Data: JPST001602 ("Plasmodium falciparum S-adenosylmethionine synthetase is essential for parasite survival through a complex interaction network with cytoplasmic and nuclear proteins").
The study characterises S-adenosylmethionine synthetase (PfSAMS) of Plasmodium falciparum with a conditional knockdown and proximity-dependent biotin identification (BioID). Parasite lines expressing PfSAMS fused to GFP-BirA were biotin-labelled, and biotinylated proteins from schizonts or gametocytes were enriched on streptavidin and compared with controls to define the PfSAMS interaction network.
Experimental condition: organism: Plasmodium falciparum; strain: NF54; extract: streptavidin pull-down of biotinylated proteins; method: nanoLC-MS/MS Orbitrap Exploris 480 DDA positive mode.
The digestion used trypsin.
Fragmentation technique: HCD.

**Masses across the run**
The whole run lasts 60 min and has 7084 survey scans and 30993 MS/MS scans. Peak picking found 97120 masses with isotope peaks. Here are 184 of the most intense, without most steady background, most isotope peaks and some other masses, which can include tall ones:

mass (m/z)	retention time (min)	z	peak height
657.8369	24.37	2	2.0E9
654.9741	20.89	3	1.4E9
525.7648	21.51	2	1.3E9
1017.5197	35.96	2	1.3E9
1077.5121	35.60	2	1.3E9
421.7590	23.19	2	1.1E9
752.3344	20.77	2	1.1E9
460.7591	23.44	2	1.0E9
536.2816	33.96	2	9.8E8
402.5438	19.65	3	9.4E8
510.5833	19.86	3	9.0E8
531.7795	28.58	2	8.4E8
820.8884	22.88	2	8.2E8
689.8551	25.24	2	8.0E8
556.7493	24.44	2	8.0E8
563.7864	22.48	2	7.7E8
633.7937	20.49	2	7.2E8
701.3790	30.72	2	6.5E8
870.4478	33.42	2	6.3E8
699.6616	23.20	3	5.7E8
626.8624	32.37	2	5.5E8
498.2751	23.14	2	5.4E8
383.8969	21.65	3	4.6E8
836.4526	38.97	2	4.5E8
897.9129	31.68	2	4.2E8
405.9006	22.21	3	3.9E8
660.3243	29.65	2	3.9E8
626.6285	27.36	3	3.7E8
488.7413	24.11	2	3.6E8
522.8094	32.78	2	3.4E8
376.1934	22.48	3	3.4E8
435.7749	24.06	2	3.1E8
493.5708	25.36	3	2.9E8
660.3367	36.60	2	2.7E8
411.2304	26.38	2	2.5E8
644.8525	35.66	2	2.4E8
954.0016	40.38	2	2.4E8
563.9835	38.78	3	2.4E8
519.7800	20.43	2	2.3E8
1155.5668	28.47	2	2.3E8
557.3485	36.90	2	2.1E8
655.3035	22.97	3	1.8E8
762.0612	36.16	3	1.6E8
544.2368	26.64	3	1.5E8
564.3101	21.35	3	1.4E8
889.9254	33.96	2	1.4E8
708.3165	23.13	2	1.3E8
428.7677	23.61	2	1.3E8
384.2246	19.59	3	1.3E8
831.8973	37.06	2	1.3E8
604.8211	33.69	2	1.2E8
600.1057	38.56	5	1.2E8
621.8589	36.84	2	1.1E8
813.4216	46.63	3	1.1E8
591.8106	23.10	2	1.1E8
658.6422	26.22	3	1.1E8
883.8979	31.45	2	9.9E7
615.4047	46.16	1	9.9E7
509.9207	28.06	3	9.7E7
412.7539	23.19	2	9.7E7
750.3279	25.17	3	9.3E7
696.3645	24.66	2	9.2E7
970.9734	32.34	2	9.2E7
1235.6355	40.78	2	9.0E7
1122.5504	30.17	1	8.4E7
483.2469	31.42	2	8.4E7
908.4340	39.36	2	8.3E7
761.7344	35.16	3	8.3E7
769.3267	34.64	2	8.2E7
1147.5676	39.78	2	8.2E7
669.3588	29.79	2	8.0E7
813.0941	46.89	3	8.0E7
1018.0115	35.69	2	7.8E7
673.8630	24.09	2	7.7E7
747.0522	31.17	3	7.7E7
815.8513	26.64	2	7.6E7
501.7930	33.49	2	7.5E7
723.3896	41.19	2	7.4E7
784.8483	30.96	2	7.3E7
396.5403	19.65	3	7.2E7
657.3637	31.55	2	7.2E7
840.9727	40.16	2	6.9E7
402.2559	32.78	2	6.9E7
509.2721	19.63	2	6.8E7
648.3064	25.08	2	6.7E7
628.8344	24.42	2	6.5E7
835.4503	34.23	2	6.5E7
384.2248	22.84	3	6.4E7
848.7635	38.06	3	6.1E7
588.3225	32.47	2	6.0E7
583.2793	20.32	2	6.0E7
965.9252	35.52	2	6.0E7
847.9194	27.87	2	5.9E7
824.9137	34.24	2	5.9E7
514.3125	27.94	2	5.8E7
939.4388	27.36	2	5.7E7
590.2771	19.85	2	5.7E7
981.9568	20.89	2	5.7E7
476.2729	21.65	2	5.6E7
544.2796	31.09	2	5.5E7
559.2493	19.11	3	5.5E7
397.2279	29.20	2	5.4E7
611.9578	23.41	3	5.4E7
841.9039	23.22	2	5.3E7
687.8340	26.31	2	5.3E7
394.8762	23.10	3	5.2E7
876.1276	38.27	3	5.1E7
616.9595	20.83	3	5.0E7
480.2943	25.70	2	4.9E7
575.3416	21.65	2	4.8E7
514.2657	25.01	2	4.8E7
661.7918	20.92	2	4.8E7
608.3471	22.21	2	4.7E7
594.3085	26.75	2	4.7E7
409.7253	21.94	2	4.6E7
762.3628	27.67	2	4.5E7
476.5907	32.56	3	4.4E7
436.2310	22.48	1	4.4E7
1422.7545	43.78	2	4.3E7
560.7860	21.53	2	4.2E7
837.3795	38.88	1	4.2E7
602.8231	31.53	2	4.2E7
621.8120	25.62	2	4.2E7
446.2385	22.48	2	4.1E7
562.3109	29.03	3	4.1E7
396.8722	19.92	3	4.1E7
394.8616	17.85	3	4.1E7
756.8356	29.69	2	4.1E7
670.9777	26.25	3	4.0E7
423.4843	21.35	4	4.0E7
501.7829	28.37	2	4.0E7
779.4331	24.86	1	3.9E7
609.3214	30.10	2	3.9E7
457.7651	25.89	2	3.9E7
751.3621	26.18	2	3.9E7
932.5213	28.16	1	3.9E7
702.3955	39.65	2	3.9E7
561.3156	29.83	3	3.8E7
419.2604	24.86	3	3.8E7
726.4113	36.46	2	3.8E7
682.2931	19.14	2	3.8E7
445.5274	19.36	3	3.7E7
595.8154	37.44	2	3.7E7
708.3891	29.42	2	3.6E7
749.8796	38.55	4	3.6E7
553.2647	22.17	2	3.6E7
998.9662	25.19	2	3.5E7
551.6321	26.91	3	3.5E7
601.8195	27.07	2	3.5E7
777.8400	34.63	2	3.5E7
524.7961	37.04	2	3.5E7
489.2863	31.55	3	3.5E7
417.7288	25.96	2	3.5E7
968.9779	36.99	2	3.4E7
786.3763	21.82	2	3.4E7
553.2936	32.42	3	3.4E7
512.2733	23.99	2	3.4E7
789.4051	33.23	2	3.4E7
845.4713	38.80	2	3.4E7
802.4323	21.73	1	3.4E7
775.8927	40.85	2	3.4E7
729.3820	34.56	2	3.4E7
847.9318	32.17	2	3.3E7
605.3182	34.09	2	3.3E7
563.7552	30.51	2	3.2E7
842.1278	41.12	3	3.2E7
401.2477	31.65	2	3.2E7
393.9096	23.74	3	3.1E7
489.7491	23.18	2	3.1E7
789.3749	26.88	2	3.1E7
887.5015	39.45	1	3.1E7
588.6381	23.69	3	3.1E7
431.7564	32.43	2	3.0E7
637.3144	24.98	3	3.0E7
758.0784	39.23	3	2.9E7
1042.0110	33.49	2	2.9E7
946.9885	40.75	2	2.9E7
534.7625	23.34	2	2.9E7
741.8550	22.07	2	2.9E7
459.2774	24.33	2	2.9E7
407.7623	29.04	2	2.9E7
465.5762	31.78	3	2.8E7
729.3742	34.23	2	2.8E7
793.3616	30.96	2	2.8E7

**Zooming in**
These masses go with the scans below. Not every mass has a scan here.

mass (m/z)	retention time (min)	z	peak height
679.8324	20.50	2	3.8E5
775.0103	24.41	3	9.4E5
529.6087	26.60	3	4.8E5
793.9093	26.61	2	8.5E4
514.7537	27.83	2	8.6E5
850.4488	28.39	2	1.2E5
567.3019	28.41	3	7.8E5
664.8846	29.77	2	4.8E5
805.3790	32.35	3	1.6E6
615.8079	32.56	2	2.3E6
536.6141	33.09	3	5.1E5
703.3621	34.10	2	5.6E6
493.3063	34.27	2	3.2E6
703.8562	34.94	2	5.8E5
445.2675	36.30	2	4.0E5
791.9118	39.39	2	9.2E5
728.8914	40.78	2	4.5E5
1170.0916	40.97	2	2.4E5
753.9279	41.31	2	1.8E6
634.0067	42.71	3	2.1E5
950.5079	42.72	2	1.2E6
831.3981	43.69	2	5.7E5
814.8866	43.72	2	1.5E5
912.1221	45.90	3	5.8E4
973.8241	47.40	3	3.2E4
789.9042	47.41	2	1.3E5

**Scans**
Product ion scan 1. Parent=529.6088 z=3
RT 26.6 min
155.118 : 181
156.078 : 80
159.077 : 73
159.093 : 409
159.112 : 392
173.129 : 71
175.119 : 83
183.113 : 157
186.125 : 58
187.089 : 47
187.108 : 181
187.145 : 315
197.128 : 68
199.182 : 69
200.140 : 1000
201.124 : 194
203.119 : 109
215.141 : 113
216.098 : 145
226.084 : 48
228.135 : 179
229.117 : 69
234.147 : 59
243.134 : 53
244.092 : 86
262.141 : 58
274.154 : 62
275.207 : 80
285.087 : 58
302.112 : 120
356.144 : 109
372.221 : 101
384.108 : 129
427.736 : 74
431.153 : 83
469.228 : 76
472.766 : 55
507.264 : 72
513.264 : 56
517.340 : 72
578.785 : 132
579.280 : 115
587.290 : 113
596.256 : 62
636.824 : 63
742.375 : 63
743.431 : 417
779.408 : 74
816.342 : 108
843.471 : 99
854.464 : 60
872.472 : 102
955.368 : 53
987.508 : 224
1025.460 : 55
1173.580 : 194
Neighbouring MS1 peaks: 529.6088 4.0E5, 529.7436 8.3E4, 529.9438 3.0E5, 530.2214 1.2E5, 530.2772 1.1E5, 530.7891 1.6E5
Assignments: 159.093 -> imm(W); 159.112 -> internal SV-CO; 173.129 -> internal IS-CO; 183.113 -> internal IS-H2O; 187.108 -> internal SV; 200.140 -> a2; 201.124 -> internal IS; 215.141 -> internal EI-CO; 228.135 -> b2; 243.134 -> internal EI; 275.207 -> y2; 302.112 -> internal WD; 356.144 -> internal EPE; 372.221 -> y6++; 427.736 -> y7-H2O++; 469.228 -> internal PEEI; 517.340 -> y4; 578.785 -> y9-NH3++; 587.290 -> y9++; 636.824 -> y10++; 743.431 -> y6; 854.464 -> y7-H2O; 872.472 -> y7; 987.508 -> y8; 1173.580 -> y9
Sequence: NISVWDEPEEIKK
Certainty: near certain
Competing matches: none in contention

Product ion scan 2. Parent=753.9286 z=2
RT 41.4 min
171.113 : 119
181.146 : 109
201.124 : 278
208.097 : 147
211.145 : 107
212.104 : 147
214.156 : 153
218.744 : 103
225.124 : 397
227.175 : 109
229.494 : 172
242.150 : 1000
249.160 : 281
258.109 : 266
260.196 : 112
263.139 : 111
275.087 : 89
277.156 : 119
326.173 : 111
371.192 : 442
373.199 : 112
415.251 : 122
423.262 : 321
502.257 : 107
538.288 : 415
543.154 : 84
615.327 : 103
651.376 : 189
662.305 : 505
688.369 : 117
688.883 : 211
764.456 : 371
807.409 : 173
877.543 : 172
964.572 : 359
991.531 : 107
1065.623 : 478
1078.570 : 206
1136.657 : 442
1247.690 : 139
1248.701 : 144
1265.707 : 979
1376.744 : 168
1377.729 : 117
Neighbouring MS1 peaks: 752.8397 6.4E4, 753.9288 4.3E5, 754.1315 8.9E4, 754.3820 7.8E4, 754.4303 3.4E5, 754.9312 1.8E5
Assignments: 201.124 -> internal SI; 214.156 -> a2; 225.124 -> b2-NH3; 227.175 -> internal IL; 242.150 -> b2; 249.160 -> internal YL-CO; 258.109 -> internal QE; 260.196 -> y2; 277.156 -> internal YL; 371.192 -> b3; 423.262 -> y3; 538.288 -> y4; 651.376 -> y5; 688.369 -> y12-H2O++; 764.456 -> y6; 877.543 -> y7; 964.572 -> y8; 1065.623 -> y9; 1136.657 -> y10; 1247.690 -> y11-H2O; 1248.701 -> y11-H2O isotope; 1265.707 -> y11; 1376.744 -> y12-NH3
Sequence: LQEATSILLDYLK
Certainty: near certain
Competing matches: none in contention

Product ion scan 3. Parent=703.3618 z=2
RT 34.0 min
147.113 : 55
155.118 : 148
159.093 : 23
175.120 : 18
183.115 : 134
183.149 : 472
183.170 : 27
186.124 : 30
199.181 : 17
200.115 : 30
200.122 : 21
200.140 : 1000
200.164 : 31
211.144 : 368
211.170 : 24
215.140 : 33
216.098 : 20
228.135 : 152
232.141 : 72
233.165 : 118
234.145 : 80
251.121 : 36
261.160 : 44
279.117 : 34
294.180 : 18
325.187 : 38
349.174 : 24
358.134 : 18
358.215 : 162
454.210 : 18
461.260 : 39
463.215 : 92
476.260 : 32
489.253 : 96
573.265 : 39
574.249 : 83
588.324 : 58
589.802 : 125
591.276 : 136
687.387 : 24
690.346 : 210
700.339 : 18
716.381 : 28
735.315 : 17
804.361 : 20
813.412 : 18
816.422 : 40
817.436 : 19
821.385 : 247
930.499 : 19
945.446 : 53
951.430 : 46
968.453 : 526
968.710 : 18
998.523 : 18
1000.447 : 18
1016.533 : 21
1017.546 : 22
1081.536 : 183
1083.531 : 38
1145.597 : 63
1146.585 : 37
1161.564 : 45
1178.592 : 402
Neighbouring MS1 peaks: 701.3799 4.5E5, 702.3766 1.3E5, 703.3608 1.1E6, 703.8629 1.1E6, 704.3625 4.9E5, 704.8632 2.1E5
Assignments: 147.113 -> y1; 183.149 -> internal IP-CO; 200.140 -> a2; 211.144 -> internal IP; 228.135 -> b2; 233.165 -> internal LF-CO; 234.145 -> y2; 251.121 -> internal FM-CO; 261.160 -> internal LF; 279.117 -> internal FM; 325.187 -> b3; 349.174 -> y3; 358.134 -> internal QND; 358.215 -> internal PLF; 463.215 -> y4; 489.253 -> internal PLFM; 573.265 -> y5-H2O; 574.249 -> y5-NH3; 588.324 -> internal PLFMV; 589.802 -> y10++; 591.276 -> y5; 690.346 -> y6; 716.381 -> b6; 804.361 -> y7-NH3; 821.385 -> y7; 951.430 -> y8-NH3; 968.453 -> y8; 1081.536 -> y9; 1161.564 -> y10-NH3; 1178.592 -> y10
Sequence: NIPLFMVQNDSK
Certainty: near certain
Competing matches: none in contention

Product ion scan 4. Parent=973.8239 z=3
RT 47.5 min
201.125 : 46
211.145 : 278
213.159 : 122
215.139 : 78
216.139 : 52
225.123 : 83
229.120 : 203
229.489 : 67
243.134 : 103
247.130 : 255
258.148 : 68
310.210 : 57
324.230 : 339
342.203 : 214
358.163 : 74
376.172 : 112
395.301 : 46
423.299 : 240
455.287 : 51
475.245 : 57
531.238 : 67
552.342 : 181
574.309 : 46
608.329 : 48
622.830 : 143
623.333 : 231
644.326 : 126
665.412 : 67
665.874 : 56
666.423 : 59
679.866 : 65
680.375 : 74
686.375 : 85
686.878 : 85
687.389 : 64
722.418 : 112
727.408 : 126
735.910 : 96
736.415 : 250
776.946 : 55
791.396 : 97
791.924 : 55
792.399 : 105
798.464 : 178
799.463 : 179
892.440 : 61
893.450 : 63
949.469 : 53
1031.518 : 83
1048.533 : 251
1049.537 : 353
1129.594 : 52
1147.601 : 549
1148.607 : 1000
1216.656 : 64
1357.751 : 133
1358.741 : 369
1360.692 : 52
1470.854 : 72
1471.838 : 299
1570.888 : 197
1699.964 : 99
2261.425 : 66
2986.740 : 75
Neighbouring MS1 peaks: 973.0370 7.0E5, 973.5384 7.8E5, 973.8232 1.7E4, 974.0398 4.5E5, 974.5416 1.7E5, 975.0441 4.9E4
Assignments: none
Sequence: not identified

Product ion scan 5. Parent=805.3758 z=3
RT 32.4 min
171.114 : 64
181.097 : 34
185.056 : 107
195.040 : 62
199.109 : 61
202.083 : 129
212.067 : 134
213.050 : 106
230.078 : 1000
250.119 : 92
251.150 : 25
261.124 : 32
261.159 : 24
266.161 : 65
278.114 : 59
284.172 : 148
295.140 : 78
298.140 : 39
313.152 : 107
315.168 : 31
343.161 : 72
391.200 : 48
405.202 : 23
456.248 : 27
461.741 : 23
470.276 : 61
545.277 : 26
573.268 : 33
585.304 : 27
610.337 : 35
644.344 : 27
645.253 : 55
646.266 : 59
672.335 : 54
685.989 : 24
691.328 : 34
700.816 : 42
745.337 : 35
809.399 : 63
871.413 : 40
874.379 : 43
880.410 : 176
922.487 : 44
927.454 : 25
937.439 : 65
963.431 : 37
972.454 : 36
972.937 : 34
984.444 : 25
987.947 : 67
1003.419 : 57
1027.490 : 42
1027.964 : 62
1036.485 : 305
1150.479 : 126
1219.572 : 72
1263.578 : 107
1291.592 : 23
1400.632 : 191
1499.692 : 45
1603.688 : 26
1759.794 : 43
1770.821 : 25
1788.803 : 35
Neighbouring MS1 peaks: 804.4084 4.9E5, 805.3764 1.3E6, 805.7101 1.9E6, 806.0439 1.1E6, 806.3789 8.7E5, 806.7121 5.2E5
Assignments: 171.114 -> internal PT-CO; 181.097 -> internal PT-H2O; 199.109 -> internal PT; 202.083 -> a2; 212.067 -> b2-H2O; 213.050 -> b2-NH3; 230.078 -> b2; 251.150 -> internal HL; 261.124 -> internal PY; 261.159 -> internal LF; 266.161 -> y2-H2O; 284.172 -> y2; 295.140 -> internal PTN-H2O; 313.152 -> internal PTN; 315.168 -> a3; 343.161 -> b3; 470.276 -> y4; 573.268 -> internal PTNPY; 585.304 -> y5; 610.337 -> internal PYVHL; 672.335 -> internal PTNPYV; 691.328 -> y17+++; 700.816 -> y11++; 745.337 -> y6; 871.413 -> y14-H2O++; 874.379 -> y7; 880.410 -> y14++; 937.439 -> y15++; 972.937 -> b16++; 987.947 -> y16++; 1003.419 -> y8; 1027.490 -> y17-H2O++; 1027.964 -> y17-NH3++; 1036.485 -> y17++; 1150.479 -> y9; 1263.578 -> y10; 1400.632 -> y11; 1499.692 -> y12; 1759.794 -> y14
Sequence: DNLPTNPYVHLFEEC(+57.02)DSVHK
Certainty: near certain
Competing matches: none in contention

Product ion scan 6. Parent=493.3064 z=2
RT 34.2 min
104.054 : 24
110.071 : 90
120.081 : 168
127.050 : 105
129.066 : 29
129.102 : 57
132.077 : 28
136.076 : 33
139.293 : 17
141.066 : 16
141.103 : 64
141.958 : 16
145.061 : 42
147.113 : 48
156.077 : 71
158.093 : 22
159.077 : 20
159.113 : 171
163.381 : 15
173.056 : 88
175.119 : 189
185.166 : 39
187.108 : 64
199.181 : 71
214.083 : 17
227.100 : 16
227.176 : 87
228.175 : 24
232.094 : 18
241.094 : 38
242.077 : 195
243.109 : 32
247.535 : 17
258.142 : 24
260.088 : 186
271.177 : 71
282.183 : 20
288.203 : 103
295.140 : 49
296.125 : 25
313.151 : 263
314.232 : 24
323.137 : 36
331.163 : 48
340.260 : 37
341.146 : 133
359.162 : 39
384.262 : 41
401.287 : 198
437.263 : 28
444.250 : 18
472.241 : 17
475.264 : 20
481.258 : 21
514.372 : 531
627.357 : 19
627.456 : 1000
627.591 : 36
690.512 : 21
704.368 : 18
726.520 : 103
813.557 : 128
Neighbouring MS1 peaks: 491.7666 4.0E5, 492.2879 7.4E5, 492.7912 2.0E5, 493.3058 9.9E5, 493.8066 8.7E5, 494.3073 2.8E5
Assignments: 145.061 -> a2; 158.093 -> y1-NH3; 159.113 -> internal SV-CO; 173.056 -> b2; 175.119 -> y1; 187.108 -> internal SV; 199.181 -> internal IL-CO; 227.176 -> internal IL; 232.094 -> a3; 242.077 -> b3-H2O; 260.088 -> b3; 271.177 -> y2-NH3; 288.203 -> y2; 314.232 -> y5++; 340.260 -> internal ILI; 341.146 -> b4-H2O; 384.262 -> y3-NH3; 401.287 -> y3; 472.241 -> b5; 514.372 -> y4; 627.456 -> y5; 726.520 -> y6; 813.557 -> y7
Sequence: GDSVILILR
Certainty: near certain
Competing matches: none in contention

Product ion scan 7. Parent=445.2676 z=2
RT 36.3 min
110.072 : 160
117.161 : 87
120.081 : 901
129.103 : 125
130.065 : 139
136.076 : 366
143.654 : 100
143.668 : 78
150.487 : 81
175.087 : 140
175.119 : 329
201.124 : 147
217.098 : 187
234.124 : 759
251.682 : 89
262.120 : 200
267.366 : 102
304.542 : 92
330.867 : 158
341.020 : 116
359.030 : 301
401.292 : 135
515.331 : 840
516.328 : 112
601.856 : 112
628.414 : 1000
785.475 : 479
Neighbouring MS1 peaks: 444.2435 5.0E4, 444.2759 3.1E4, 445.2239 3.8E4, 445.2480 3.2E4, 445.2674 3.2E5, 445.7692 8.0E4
Assignments: 120.081 -> imm(F); 175.119 -> y1; 234.124 -> a2; 262.120 -> b2; 401.292 -> y3; 515.331 -> y4; 628.414 -> y5
Sequence: NFLNLLR
Certainty: very likely
Competing matches: none in contention

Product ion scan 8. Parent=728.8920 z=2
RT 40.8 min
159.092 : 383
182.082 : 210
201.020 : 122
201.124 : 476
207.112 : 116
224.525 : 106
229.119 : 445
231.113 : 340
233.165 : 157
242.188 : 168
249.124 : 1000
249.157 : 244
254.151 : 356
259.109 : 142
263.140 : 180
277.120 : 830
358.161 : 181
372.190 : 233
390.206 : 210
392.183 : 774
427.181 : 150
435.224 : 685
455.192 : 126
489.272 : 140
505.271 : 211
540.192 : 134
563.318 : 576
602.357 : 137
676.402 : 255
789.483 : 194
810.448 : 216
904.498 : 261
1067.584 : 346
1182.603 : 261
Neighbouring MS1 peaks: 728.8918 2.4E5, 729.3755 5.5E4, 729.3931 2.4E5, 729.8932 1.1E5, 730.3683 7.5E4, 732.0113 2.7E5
Assignments: 182.082 -> y1; 201.124 -> internal DL-CO; 229.119 -> internal DL; 242.188 -> internal IK; 249.124 -> a2; 254.151 -> internal PGV; 259.109 -> b2-H2O; 263.140 -> y2-H2O; 277.120 -> b2; 372.190 -> b3-H2O; 390.206 -> b3; 392.183 -> internal LYD; 435.224 -> y4; 563.318 -> y5; 676.402 -> y6; 789.483 -> y7; 904.498 -> y8; 1067.584 -> y9
Sequence: EFLYDLIKPGVY
Certainty: near certain
Competing matches: none in contention

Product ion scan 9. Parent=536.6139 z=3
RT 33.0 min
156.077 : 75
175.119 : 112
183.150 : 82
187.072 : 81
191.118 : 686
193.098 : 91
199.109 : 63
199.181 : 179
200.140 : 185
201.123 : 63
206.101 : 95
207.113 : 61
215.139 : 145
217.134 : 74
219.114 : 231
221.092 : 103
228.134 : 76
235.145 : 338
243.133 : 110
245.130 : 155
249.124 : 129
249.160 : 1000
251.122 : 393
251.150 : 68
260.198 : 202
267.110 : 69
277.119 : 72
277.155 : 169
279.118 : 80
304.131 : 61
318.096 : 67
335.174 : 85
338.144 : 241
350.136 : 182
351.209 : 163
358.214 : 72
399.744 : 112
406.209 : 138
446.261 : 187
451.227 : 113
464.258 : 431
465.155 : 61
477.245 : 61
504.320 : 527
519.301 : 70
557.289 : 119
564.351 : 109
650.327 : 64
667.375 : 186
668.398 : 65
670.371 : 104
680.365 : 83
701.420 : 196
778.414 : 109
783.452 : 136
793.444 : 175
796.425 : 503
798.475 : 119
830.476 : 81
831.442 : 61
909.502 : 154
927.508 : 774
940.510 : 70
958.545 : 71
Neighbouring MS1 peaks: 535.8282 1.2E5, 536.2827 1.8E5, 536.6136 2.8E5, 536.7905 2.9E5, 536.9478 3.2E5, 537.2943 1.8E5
Assignments: 175.119 -> y1; 191.118 -> a2; 219.114 -> b2; 350.136 -> internal EGY; 351.209 -> y5++; 464.258 -> y7++; 477.245 -> internal LPEH; 564.351 -> y4; 909.502 -> y7-H2O; 927.508 -> y7
Sequence: AFEGYLPEHILYR
Certainty: very likely
Competing matches: none in contention

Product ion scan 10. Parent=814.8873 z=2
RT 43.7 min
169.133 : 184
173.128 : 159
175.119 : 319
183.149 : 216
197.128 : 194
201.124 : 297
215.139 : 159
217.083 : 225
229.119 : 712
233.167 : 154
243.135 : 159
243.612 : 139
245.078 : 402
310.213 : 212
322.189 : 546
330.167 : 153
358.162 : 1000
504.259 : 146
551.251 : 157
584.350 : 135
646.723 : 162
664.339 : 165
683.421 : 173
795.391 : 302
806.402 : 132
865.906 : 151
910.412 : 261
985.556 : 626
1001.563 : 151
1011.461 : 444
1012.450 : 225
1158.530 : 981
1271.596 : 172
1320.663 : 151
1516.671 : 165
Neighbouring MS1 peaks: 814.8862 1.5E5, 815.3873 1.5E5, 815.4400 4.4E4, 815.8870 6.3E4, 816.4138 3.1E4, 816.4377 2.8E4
Assignments: 175.119 -> y1; 201.124 -> a2; 215.139 -> internal EI-CO; 217.083 -> internal TD; 229.119 -> b2; 243.135 -> internal EI; 245.078 -> internal DE; 322.189 -> y2; 330.167 -> a3; 358.162 -> b3; 551.251 -> y4; 664.339 -> y5; 795.391 -> y6; 910.412 -> y7; 1011.461 -> y8; 1158.530 -> y9; 1271.596 -> y10
Sequence: IDEIFTDMLNDFR
Certainty: near certain
Competing matches: none in contention

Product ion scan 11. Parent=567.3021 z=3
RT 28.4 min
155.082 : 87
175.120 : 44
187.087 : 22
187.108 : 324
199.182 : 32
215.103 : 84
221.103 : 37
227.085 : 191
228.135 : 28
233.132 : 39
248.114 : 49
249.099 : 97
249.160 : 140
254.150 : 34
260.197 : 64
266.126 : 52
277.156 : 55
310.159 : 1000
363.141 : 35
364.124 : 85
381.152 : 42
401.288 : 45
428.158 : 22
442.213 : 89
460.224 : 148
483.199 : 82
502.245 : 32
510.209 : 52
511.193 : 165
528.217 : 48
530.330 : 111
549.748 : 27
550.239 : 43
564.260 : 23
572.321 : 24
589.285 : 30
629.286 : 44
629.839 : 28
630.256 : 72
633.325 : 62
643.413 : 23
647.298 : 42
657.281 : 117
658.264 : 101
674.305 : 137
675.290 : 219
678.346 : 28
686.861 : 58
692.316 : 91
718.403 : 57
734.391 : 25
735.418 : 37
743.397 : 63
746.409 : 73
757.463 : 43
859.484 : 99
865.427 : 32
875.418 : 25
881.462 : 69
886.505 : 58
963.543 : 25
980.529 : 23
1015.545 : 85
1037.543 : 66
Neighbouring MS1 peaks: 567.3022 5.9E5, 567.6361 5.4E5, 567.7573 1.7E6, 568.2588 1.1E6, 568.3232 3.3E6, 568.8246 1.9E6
Assignments: 175.120 -> y1; 187.108 -> a2; 215.103 -> b2; 401.288 -> y3; 530.330 -> y4; 572.321 -> y9++; 629.839 -> y10++; 643.413 -> y5; 678.346 -> y11-NH3++; 686.861 -> y11++; 734.391 -> y12-H2O++; 743.397 -> y12++; 757.463 -> y6; 886.505 -> y7; 1015.545 -> y8
Sequence: DVINDKEENIEILR
Certainty: near certain
Competing matches: none in contention

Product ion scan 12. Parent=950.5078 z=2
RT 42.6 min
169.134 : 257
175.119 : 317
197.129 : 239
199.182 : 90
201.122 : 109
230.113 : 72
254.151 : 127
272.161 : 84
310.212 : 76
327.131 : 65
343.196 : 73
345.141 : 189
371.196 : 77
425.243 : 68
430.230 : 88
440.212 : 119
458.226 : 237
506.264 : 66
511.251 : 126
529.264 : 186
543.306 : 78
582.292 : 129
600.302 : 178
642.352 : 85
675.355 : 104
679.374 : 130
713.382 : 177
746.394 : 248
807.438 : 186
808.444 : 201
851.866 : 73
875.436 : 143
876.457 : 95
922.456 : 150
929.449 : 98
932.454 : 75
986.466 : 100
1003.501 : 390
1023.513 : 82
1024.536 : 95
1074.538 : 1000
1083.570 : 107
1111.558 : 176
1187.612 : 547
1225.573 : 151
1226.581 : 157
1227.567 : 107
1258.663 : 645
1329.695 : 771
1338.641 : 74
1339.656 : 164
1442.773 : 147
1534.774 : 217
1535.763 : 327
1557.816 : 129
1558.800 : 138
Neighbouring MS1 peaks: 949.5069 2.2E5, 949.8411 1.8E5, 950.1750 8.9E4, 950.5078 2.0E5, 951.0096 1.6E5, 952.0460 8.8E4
Assignments: 175.119 -> y1; 201.122 -> b2; 230.113 -> internal SAA; 254.151 -> b3-H2O; 272.161 -> b3; 343.196 -> b4; 345.141 -> internal SAAD; 371.196 -> internal AADI; 430.230 -> a5; 440.212 -> b5-H2O; 458.226 -> b5; 529.264 -> y10-NH3++; 642.352 -> b7; 675.355 -> y6; 713.382 -> b8; 746.394 -> y7; 808.444 -> b9-H2O; 875.436 -> y8; 986.466 -> y9-NH3; 1003.501 -> y9; 1074.538 -> y10; 1187.612 -> y11; 1258.663 -> y12; 1329.695 -> y13; 1442.773 -> y14; 1557.816 -> y15
Sequence: ISAADIAAIAQEAGMQAIR
Certainty: near certain
Competing matches: none in contention

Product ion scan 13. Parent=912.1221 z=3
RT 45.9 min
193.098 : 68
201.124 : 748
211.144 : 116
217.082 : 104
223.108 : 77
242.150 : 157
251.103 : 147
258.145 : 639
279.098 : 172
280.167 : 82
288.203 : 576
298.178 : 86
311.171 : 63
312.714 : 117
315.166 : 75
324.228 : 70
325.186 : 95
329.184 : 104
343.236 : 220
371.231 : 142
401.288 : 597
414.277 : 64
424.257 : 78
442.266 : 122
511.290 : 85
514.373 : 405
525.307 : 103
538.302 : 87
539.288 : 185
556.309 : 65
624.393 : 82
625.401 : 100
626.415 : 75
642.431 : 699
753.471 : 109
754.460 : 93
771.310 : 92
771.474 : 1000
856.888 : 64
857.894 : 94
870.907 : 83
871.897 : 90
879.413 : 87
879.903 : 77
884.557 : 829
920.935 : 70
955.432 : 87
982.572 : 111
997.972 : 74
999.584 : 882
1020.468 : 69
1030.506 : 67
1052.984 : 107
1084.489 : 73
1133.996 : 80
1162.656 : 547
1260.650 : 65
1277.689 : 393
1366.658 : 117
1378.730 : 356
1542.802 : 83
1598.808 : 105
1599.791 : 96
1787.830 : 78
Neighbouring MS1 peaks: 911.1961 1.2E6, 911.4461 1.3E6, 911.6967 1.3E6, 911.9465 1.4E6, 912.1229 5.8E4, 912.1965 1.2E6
Assignments: 201.124 -> internal TV; 217.082 -> internal TD; 223.108 -> internal SY-CO; 242.150 -> internal QI; 251.103 -> internal SY; 258.145 -> internal GTV; 279.098 -> internal DY; 288.203 -> y2; 401.288 -> y3; 514.373 -> y4; 625.401 -> y5-NH3; 642.431 -> y5; 753.471 -> y6-H2O; 771.474 -> y6; 884.557 -> y7; 999.584 -> y8; 1162.656 -> y9; 1260.650 -> y10-NH3; 1277.689 -> y10; 1378.730 -> y11; 1598.808 -> y13
Sequence: LNVNSYGTVSTGYTDYDLEQIILR
Certainty: very likely
Competing matches: none in contention

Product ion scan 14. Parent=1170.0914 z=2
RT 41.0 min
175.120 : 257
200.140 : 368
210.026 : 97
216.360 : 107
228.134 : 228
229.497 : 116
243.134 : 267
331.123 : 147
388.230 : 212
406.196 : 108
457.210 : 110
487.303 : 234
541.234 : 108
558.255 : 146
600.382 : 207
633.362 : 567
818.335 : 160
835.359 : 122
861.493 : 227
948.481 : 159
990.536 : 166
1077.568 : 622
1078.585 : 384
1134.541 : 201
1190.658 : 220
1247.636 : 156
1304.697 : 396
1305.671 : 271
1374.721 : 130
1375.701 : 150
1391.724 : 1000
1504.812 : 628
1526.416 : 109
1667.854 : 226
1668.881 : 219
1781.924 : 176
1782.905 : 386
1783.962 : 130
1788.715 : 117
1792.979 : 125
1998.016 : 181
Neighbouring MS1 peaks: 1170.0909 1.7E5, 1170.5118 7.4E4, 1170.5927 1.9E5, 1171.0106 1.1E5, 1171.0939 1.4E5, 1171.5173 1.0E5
Assignments: 175.120 -> y1; 200.140 -> a2; 228.134 -> b2; 331.123 -> internal NDT; 388.230 -> y3; 457.210 -> b4; 487.303 -> y4; 541.234 -> b5-NH3; 558.255 -> b5; 600.382 -> y5; 818.335 -> b7-NH3; 835.359 -> b7; 861.493 -> y7; 990.536 -> y8; 1077.568 -> y9; 1190.658 -> y10; 1304.697 -> y11; 1374.721 -> y12-NH3; 1391.724 -> y12; 1504.812 -> y13; 1667.854 -> y14; 1781.924 -> y15; 1998.016 -> y17
Sequence: NINDTNYLSNLSENFIVNVR
Certainty: near certain
Competing matches: none in contention

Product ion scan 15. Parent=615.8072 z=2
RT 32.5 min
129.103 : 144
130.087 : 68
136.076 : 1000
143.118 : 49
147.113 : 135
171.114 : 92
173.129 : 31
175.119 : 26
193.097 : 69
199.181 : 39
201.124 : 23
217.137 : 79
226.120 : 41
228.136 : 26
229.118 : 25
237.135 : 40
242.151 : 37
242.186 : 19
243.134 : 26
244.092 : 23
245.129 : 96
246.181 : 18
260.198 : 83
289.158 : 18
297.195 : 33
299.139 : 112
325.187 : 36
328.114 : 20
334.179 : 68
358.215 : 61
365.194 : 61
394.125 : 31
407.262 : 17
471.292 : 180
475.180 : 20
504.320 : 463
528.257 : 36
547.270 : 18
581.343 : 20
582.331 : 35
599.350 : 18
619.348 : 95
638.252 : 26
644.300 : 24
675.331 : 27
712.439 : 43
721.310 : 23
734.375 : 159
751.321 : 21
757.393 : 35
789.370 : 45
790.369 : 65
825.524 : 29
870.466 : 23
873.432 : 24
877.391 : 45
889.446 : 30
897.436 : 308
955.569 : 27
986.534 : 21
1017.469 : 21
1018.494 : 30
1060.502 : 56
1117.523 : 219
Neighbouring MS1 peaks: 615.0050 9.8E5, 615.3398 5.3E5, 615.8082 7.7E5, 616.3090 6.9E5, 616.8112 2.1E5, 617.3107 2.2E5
Assignments: 129.103 -> y1-H2O; 130.087 -> y1-NH3; 136.076 -> imm(Y); 143.118 -> a2; 147.113 -> y1; 171.114 -> b2; 242.186 -> y2-H2O; 245.129 -> internal PF; 260.198 -> y2; 328.114 -> internal DDP; 334.179 -> b3; 358.215 -> internal PFL; 394.125 -> internal YDD; 407.262 -> y3; 475.180 -> internal DDPF; 504.320 -> y4; 619.348 -> y5; 734.375 -> y6; 897.436 -> y7; 1060.502 -> y8; 1117.523 -> y9
Sequence: LGYYDDPFLK
Certainty: near certain
Competing matches: none in contention
Probable second peptide in the scan: VHQYFNVELIQPGAVK [z=3] - 237.135 -> b2; 246.181 -> y2; 365.194 -> b3; 471.292 -> y5; 528.257 -> b4; 599.350 -> y6; 675.331 -> b5; 712.439 -> y7; 789.370 -> b6; 825.524 -> y8

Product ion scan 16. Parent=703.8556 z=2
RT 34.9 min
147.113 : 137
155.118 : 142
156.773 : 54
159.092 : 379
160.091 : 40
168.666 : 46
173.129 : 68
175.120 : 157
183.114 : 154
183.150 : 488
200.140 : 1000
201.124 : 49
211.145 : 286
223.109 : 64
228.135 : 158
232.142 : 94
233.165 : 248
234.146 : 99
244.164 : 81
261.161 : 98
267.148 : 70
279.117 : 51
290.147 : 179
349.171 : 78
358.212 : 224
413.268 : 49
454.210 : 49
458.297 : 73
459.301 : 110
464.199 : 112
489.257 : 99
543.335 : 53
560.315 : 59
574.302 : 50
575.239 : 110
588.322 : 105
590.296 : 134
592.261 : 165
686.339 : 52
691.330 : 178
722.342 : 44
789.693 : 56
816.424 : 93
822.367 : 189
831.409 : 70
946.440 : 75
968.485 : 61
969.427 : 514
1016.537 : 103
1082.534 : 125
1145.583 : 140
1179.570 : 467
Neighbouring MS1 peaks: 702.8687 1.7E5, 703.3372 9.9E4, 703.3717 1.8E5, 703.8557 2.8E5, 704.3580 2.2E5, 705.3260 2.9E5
Against scan 3, the neutral mass is about 0.99 Da heavier. Shared peaks include scan 3's b2, y1, y2 and y3. Shifted by that mass: that scan's y4 to 464.199, y5 to 592.261, y6 to 691.330, y7 to 822.367, y8 to 969.427.
Assignments: 147.113 -> y1; 183.150 -> internal IP-CO; 200.140 -> a2; 211.145 -> internal IP; 228.135 -> b2; 233.165 -> internal LF-CO; 234.146 -> y2; 261.161 -> internal LF; 279.117 -> internal FM; 349.171 -> y3; 358.212 -> internal PLF; 464.199 -> y4; 489.257 -> internal PLFM; 575.239 -> y5-NH3; 588.322 -> internal PLFMV; 590.296 -> y10++; 592.261 -> y5; 691.330 -> y6; 822.367 -> y7; 969.427 -> y8; 1082.534 -> y9; 1179.570 -> y10
Sequence: NIPLFMVQN(+0.98)DSK
Certainty: near certain
Competing matches: none in contention

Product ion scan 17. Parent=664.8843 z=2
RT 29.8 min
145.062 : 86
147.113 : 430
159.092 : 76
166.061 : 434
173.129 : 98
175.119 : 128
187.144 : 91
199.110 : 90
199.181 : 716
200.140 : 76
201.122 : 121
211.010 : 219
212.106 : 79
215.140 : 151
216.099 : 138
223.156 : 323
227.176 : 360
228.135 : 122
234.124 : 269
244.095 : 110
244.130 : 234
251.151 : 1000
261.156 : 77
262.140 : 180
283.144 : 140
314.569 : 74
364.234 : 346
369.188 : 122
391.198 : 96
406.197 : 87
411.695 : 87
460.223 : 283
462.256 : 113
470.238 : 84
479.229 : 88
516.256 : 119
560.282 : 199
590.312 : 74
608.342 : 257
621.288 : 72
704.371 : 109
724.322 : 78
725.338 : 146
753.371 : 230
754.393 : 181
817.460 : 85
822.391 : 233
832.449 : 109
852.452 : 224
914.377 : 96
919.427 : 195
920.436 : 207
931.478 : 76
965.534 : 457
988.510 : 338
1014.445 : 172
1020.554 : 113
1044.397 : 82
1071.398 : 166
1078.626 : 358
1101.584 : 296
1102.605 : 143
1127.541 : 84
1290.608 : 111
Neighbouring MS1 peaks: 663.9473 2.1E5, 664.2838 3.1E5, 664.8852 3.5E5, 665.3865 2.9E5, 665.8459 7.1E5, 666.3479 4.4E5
Assignments: 147.113 -> y1; 223.156 -> a2; 244.130 -> y2-H2O; 251.151 -> b2; 262.140 -> y2; 364.234 -> b3; 391.198 -> internal LYN; 462.256 -> y4; 608.342 -> y10++; 852.452 -> y7; 965.534 -> y8; 1078.626 -> y9
Sequence: IHILYNITVDK
Certainty: near certain
Competing matches: none in contention

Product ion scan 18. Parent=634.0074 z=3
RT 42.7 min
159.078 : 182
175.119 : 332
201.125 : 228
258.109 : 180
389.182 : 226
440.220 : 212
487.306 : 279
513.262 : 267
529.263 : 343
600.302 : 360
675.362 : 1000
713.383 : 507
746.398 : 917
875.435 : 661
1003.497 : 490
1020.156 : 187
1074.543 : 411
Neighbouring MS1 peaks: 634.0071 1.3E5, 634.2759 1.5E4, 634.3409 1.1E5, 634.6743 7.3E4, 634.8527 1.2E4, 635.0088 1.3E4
The same neutral mass as scan 12, in a different charge state and at about the same time. The peaks in common include scan 12's b2, b8, y1, y6, y7, y8, y9 and y10.
Assignments: 159.078 -> internal SA; 175.119 -> y1; 201.125 -> b2; 258.109 -> internal QE; 440.220 -> b5-H2O; 487.306 -> y4; 529.263 -> y10-NH3++; 675.362 -> y6; 713.383 -> b8; 746.398 -> y7; 875.435 -> y8; 1003.497 -> y9; 1074.543 -> y10
Sequence: ISAADIAAIAQEAGMQAIR
Certainty: near certain
Competing matches: none in contention

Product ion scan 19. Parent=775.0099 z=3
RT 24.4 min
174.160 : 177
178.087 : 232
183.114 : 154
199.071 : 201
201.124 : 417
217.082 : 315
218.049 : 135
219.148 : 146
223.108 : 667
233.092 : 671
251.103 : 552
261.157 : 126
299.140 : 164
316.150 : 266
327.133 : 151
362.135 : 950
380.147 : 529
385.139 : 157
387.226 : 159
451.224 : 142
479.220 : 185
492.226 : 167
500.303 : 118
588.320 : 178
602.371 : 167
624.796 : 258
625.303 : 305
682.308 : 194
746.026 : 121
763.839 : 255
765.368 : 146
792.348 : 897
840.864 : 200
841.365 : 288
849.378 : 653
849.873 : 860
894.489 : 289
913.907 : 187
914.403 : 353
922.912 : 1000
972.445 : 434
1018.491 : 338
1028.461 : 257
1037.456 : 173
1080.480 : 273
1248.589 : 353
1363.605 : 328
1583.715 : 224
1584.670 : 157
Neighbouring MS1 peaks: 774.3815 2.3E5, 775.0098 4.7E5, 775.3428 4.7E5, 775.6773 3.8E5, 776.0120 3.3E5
Assignments: 199.071 -> internal SE-H2O; 217.082 -> internal SE; 223.108 -> a2; 233.092 -> b2-H2O; 251.103 -> b2; 316.150 -> internal SEV; 362.135 -> b3-H2O; 380.147 -> b3; 479.220 -> b4; 588.320 -> y5; 624.796 -> y10++; 625.303 -> y10++ isotope; 682.308 -> y11++; 763.839 -> y12++; 792.348 -> y13++; 840.864 -> y14-NH3++; 841.365 -> y14-NH3++ isotope; 849.378 -> y14++; 849.873 -> y14++ isotope; 913.907 -> y15-H2O++; 914.403 -> y15-NH3++; 922.912 -> y15++; 972.445 -> y16++; 1018.491 -> y8; 1028.461 -> y17-NH3++; 1080.480 -> y18++; 1248.589 -> y10; 1363.605 -> y11; 1583.715 -> y13
Sequence: YSEVFNGYDTEC(+57.02)NRPC(+57.02)AIK
Certainty: near certain
Competing matches: none in contention

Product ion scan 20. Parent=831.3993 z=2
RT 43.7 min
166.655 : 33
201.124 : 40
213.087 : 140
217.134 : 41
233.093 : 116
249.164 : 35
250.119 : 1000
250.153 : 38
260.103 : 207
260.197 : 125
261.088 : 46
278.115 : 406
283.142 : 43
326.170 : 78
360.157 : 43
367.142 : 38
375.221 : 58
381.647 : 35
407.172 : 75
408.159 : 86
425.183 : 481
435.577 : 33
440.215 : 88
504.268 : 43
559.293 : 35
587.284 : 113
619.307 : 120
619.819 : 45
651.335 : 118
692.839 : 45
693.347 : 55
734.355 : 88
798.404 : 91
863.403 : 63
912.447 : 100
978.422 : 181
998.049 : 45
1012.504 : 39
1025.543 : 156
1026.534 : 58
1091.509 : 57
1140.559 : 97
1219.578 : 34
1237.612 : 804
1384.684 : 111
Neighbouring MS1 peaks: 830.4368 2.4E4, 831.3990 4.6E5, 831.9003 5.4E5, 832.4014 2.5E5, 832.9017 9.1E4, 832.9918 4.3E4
Assignments: 213.087 -> internal PD; 250.119 -> a2; 260.103 -> b2-H2O; 260.197 -> y2; 261.088 -> b2-NH3; 278.115 -> b2; 326.170 -> internal PDI; 360.157 -> internal FPD; 375.221 -> y3; 407.172 -> b3-H2O; 408.159 -> b3-NH3; 425.183 -> b3; 440.215 -> internal PDIN; 504.268 -> y4; 587.284 -> internal PDINF; 619.307 -> y10++; 651.335 -> y5; 692.839 -> y11++; 734.355 -> internal PDINFF; 798.404 -> y6; 912.447 -> y7; 1140.559 -> y9; 1237.612 -> y10; 1384.684 -> y11
Sequence: NYFPDINFFEDIK
Certainty: near certain
Competing matches: none in contention

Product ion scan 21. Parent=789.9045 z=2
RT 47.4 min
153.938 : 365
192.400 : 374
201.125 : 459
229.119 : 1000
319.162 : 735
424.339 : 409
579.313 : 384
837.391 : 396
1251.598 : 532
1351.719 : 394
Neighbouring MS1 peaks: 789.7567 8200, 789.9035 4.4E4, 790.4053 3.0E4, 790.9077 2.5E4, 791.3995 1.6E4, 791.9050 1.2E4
Assignments: 201.125 -> a2; 229.119 -> b2; 319.162 -> y3; 579.313 -> y5; 837.391 -> y7; 1251.598 -> y11
Sequence: IDVSDLVEEIFN(+0.98)GK
Certainty: likely
Competing matches: none in contention

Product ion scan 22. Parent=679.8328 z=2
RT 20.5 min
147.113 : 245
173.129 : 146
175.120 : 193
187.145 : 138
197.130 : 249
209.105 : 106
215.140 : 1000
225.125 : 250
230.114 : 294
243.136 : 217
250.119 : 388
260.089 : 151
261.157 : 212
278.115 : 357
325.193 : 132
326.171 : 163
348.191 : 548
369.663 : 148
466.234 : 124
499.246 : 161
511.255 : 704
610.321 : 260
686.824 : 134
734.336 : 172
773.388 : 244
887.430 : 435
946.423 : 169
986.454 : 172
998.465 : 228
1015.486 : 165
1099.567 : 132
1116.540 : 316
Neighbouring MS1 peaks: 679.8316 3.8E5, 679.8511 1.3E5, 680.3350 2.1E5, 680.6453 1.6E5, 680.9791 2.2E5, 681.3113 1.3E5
Assignments: 147.113 -> y1; 215.140 -> a2; 225.125 -> b2-H2O; 230.114 -> internal TQ; 243.136 -> b2; 250.119 -> internal NY-CO; 261.157 -> y2; 278.115 -> internal NY; 326.171 -> b3-H2O; 348.191 -> y3; 499.246 -> y8-H2O++; 511.255 -> y4; 610.321 -> y5; 773.388 -> y6; 887.430 -> y7; 998.465 -> y8-NH3; 1015.486 -> y8; 1116.540 -> y9
Sequence: ELTQNYVYSNK
Certainty: near certain
Competing matches: none in contention

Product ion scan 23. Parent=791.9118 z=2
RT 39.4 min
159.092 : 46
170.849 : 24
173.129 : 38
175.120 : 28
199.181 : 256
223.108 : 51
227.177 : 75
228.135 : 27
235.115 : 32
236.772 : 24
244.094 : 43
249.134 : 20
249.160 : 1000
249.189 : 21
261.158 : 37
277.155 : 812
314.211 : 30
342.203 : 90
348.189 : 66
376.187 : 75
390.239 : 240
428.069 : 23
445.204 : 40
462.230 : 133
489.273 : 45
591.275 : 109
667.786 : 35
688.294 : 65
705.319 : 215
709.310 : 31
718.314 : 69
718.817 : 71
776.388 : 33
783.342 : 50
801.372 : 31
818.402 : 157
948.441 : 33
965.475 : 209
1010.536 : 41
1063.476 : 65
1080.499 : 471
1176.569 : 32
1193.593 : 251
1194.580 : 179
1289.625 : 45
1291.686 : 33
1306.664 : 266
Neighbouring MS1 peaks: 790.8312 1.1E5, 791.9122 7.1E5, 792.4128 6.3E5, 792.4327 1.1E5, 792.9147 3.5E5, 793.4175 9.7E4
Assignments: 199.181 -> internal IL-CO; 227.177 -> internal IL; 228.135 -> internal LN; 244.094 -> internal NE; 249.160 -> a2; 261.158 -> y2; 277.155 -> b2; 342.203 -> internal LID; 348.189 -> y3; 376.187 -> internal IDF; 390.239 -> b3; 445.204 -> y4-NH3; 462.230 -> y4; 489.273 -> internal LIDF; 591.275 -> y5; 688.294 -> y6-NH3; 705.319 -> y6; 801.372 -> y7-NH3; 818.402 -> y7; 948.441 -> y8-NH3; 965.475 -> y8; 1063.476 -> y9-NH3; 1080.499 -> y9; 1176.569 -> y10-NH3; 1193.593 -> y10; 1289.625 -> y11-NH3; 1306.664 -> y11
Sequence: YILIDFLNENSNK
Certainty: near certain
Competing matches: none in contention

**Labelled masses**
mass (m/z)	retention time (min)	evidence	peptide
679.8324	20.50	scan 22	ELTQNYVYSNK
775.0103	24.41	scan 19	YSEVFNGYDTEC(+57.02)NRPC(+57.02)AIK
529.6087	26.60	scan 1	NISVWDEPEEIKK
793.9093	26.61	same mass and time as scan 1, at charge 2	NISVWDEPEEIKK
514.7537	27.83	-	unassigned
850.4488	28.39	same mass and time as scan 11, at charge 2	DVINDKEENIEILR
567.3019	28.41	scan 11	DVINDKEENIEILR
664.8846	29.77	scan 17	IHILYNITVDK
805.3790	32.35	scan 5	DNLPTNPYVHLFEEC(+57.02)DSVHK
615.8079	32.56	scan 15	LGYYDDPFLK
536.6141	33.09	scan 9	AFEGYLPEHILYR
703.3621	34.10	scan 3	NIPLFMVQNDSK
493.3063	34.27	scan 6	GDSVILILR
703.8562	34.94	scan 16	NIPLFMVQN(+0.98)DSK
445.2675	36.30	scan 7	NFLNLLR
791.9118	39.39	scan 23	YILIDFLNENSNK
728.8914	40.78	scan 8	EFLYDLIKPGVY
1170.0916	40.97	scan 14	NINDTNYLSNLSENFIVNVR
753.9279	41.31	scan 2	LQEATSILLDYLK
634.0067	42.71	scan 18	ISAADIAAIAQEAGMQAIR
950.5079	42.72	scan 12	ISAADIAAIAQEAGMQAIR
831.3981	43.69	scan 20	NYFPDINFFEDIK
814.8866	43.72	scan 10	IDEIFTDMLNDFR
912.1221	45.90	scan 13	LNVNSYGTVSTGYTDYDLEQIILR
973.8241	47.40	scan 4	unassigned
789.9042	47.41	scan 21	IDVSDLVEEIFN(+0.98)GK (uncertain)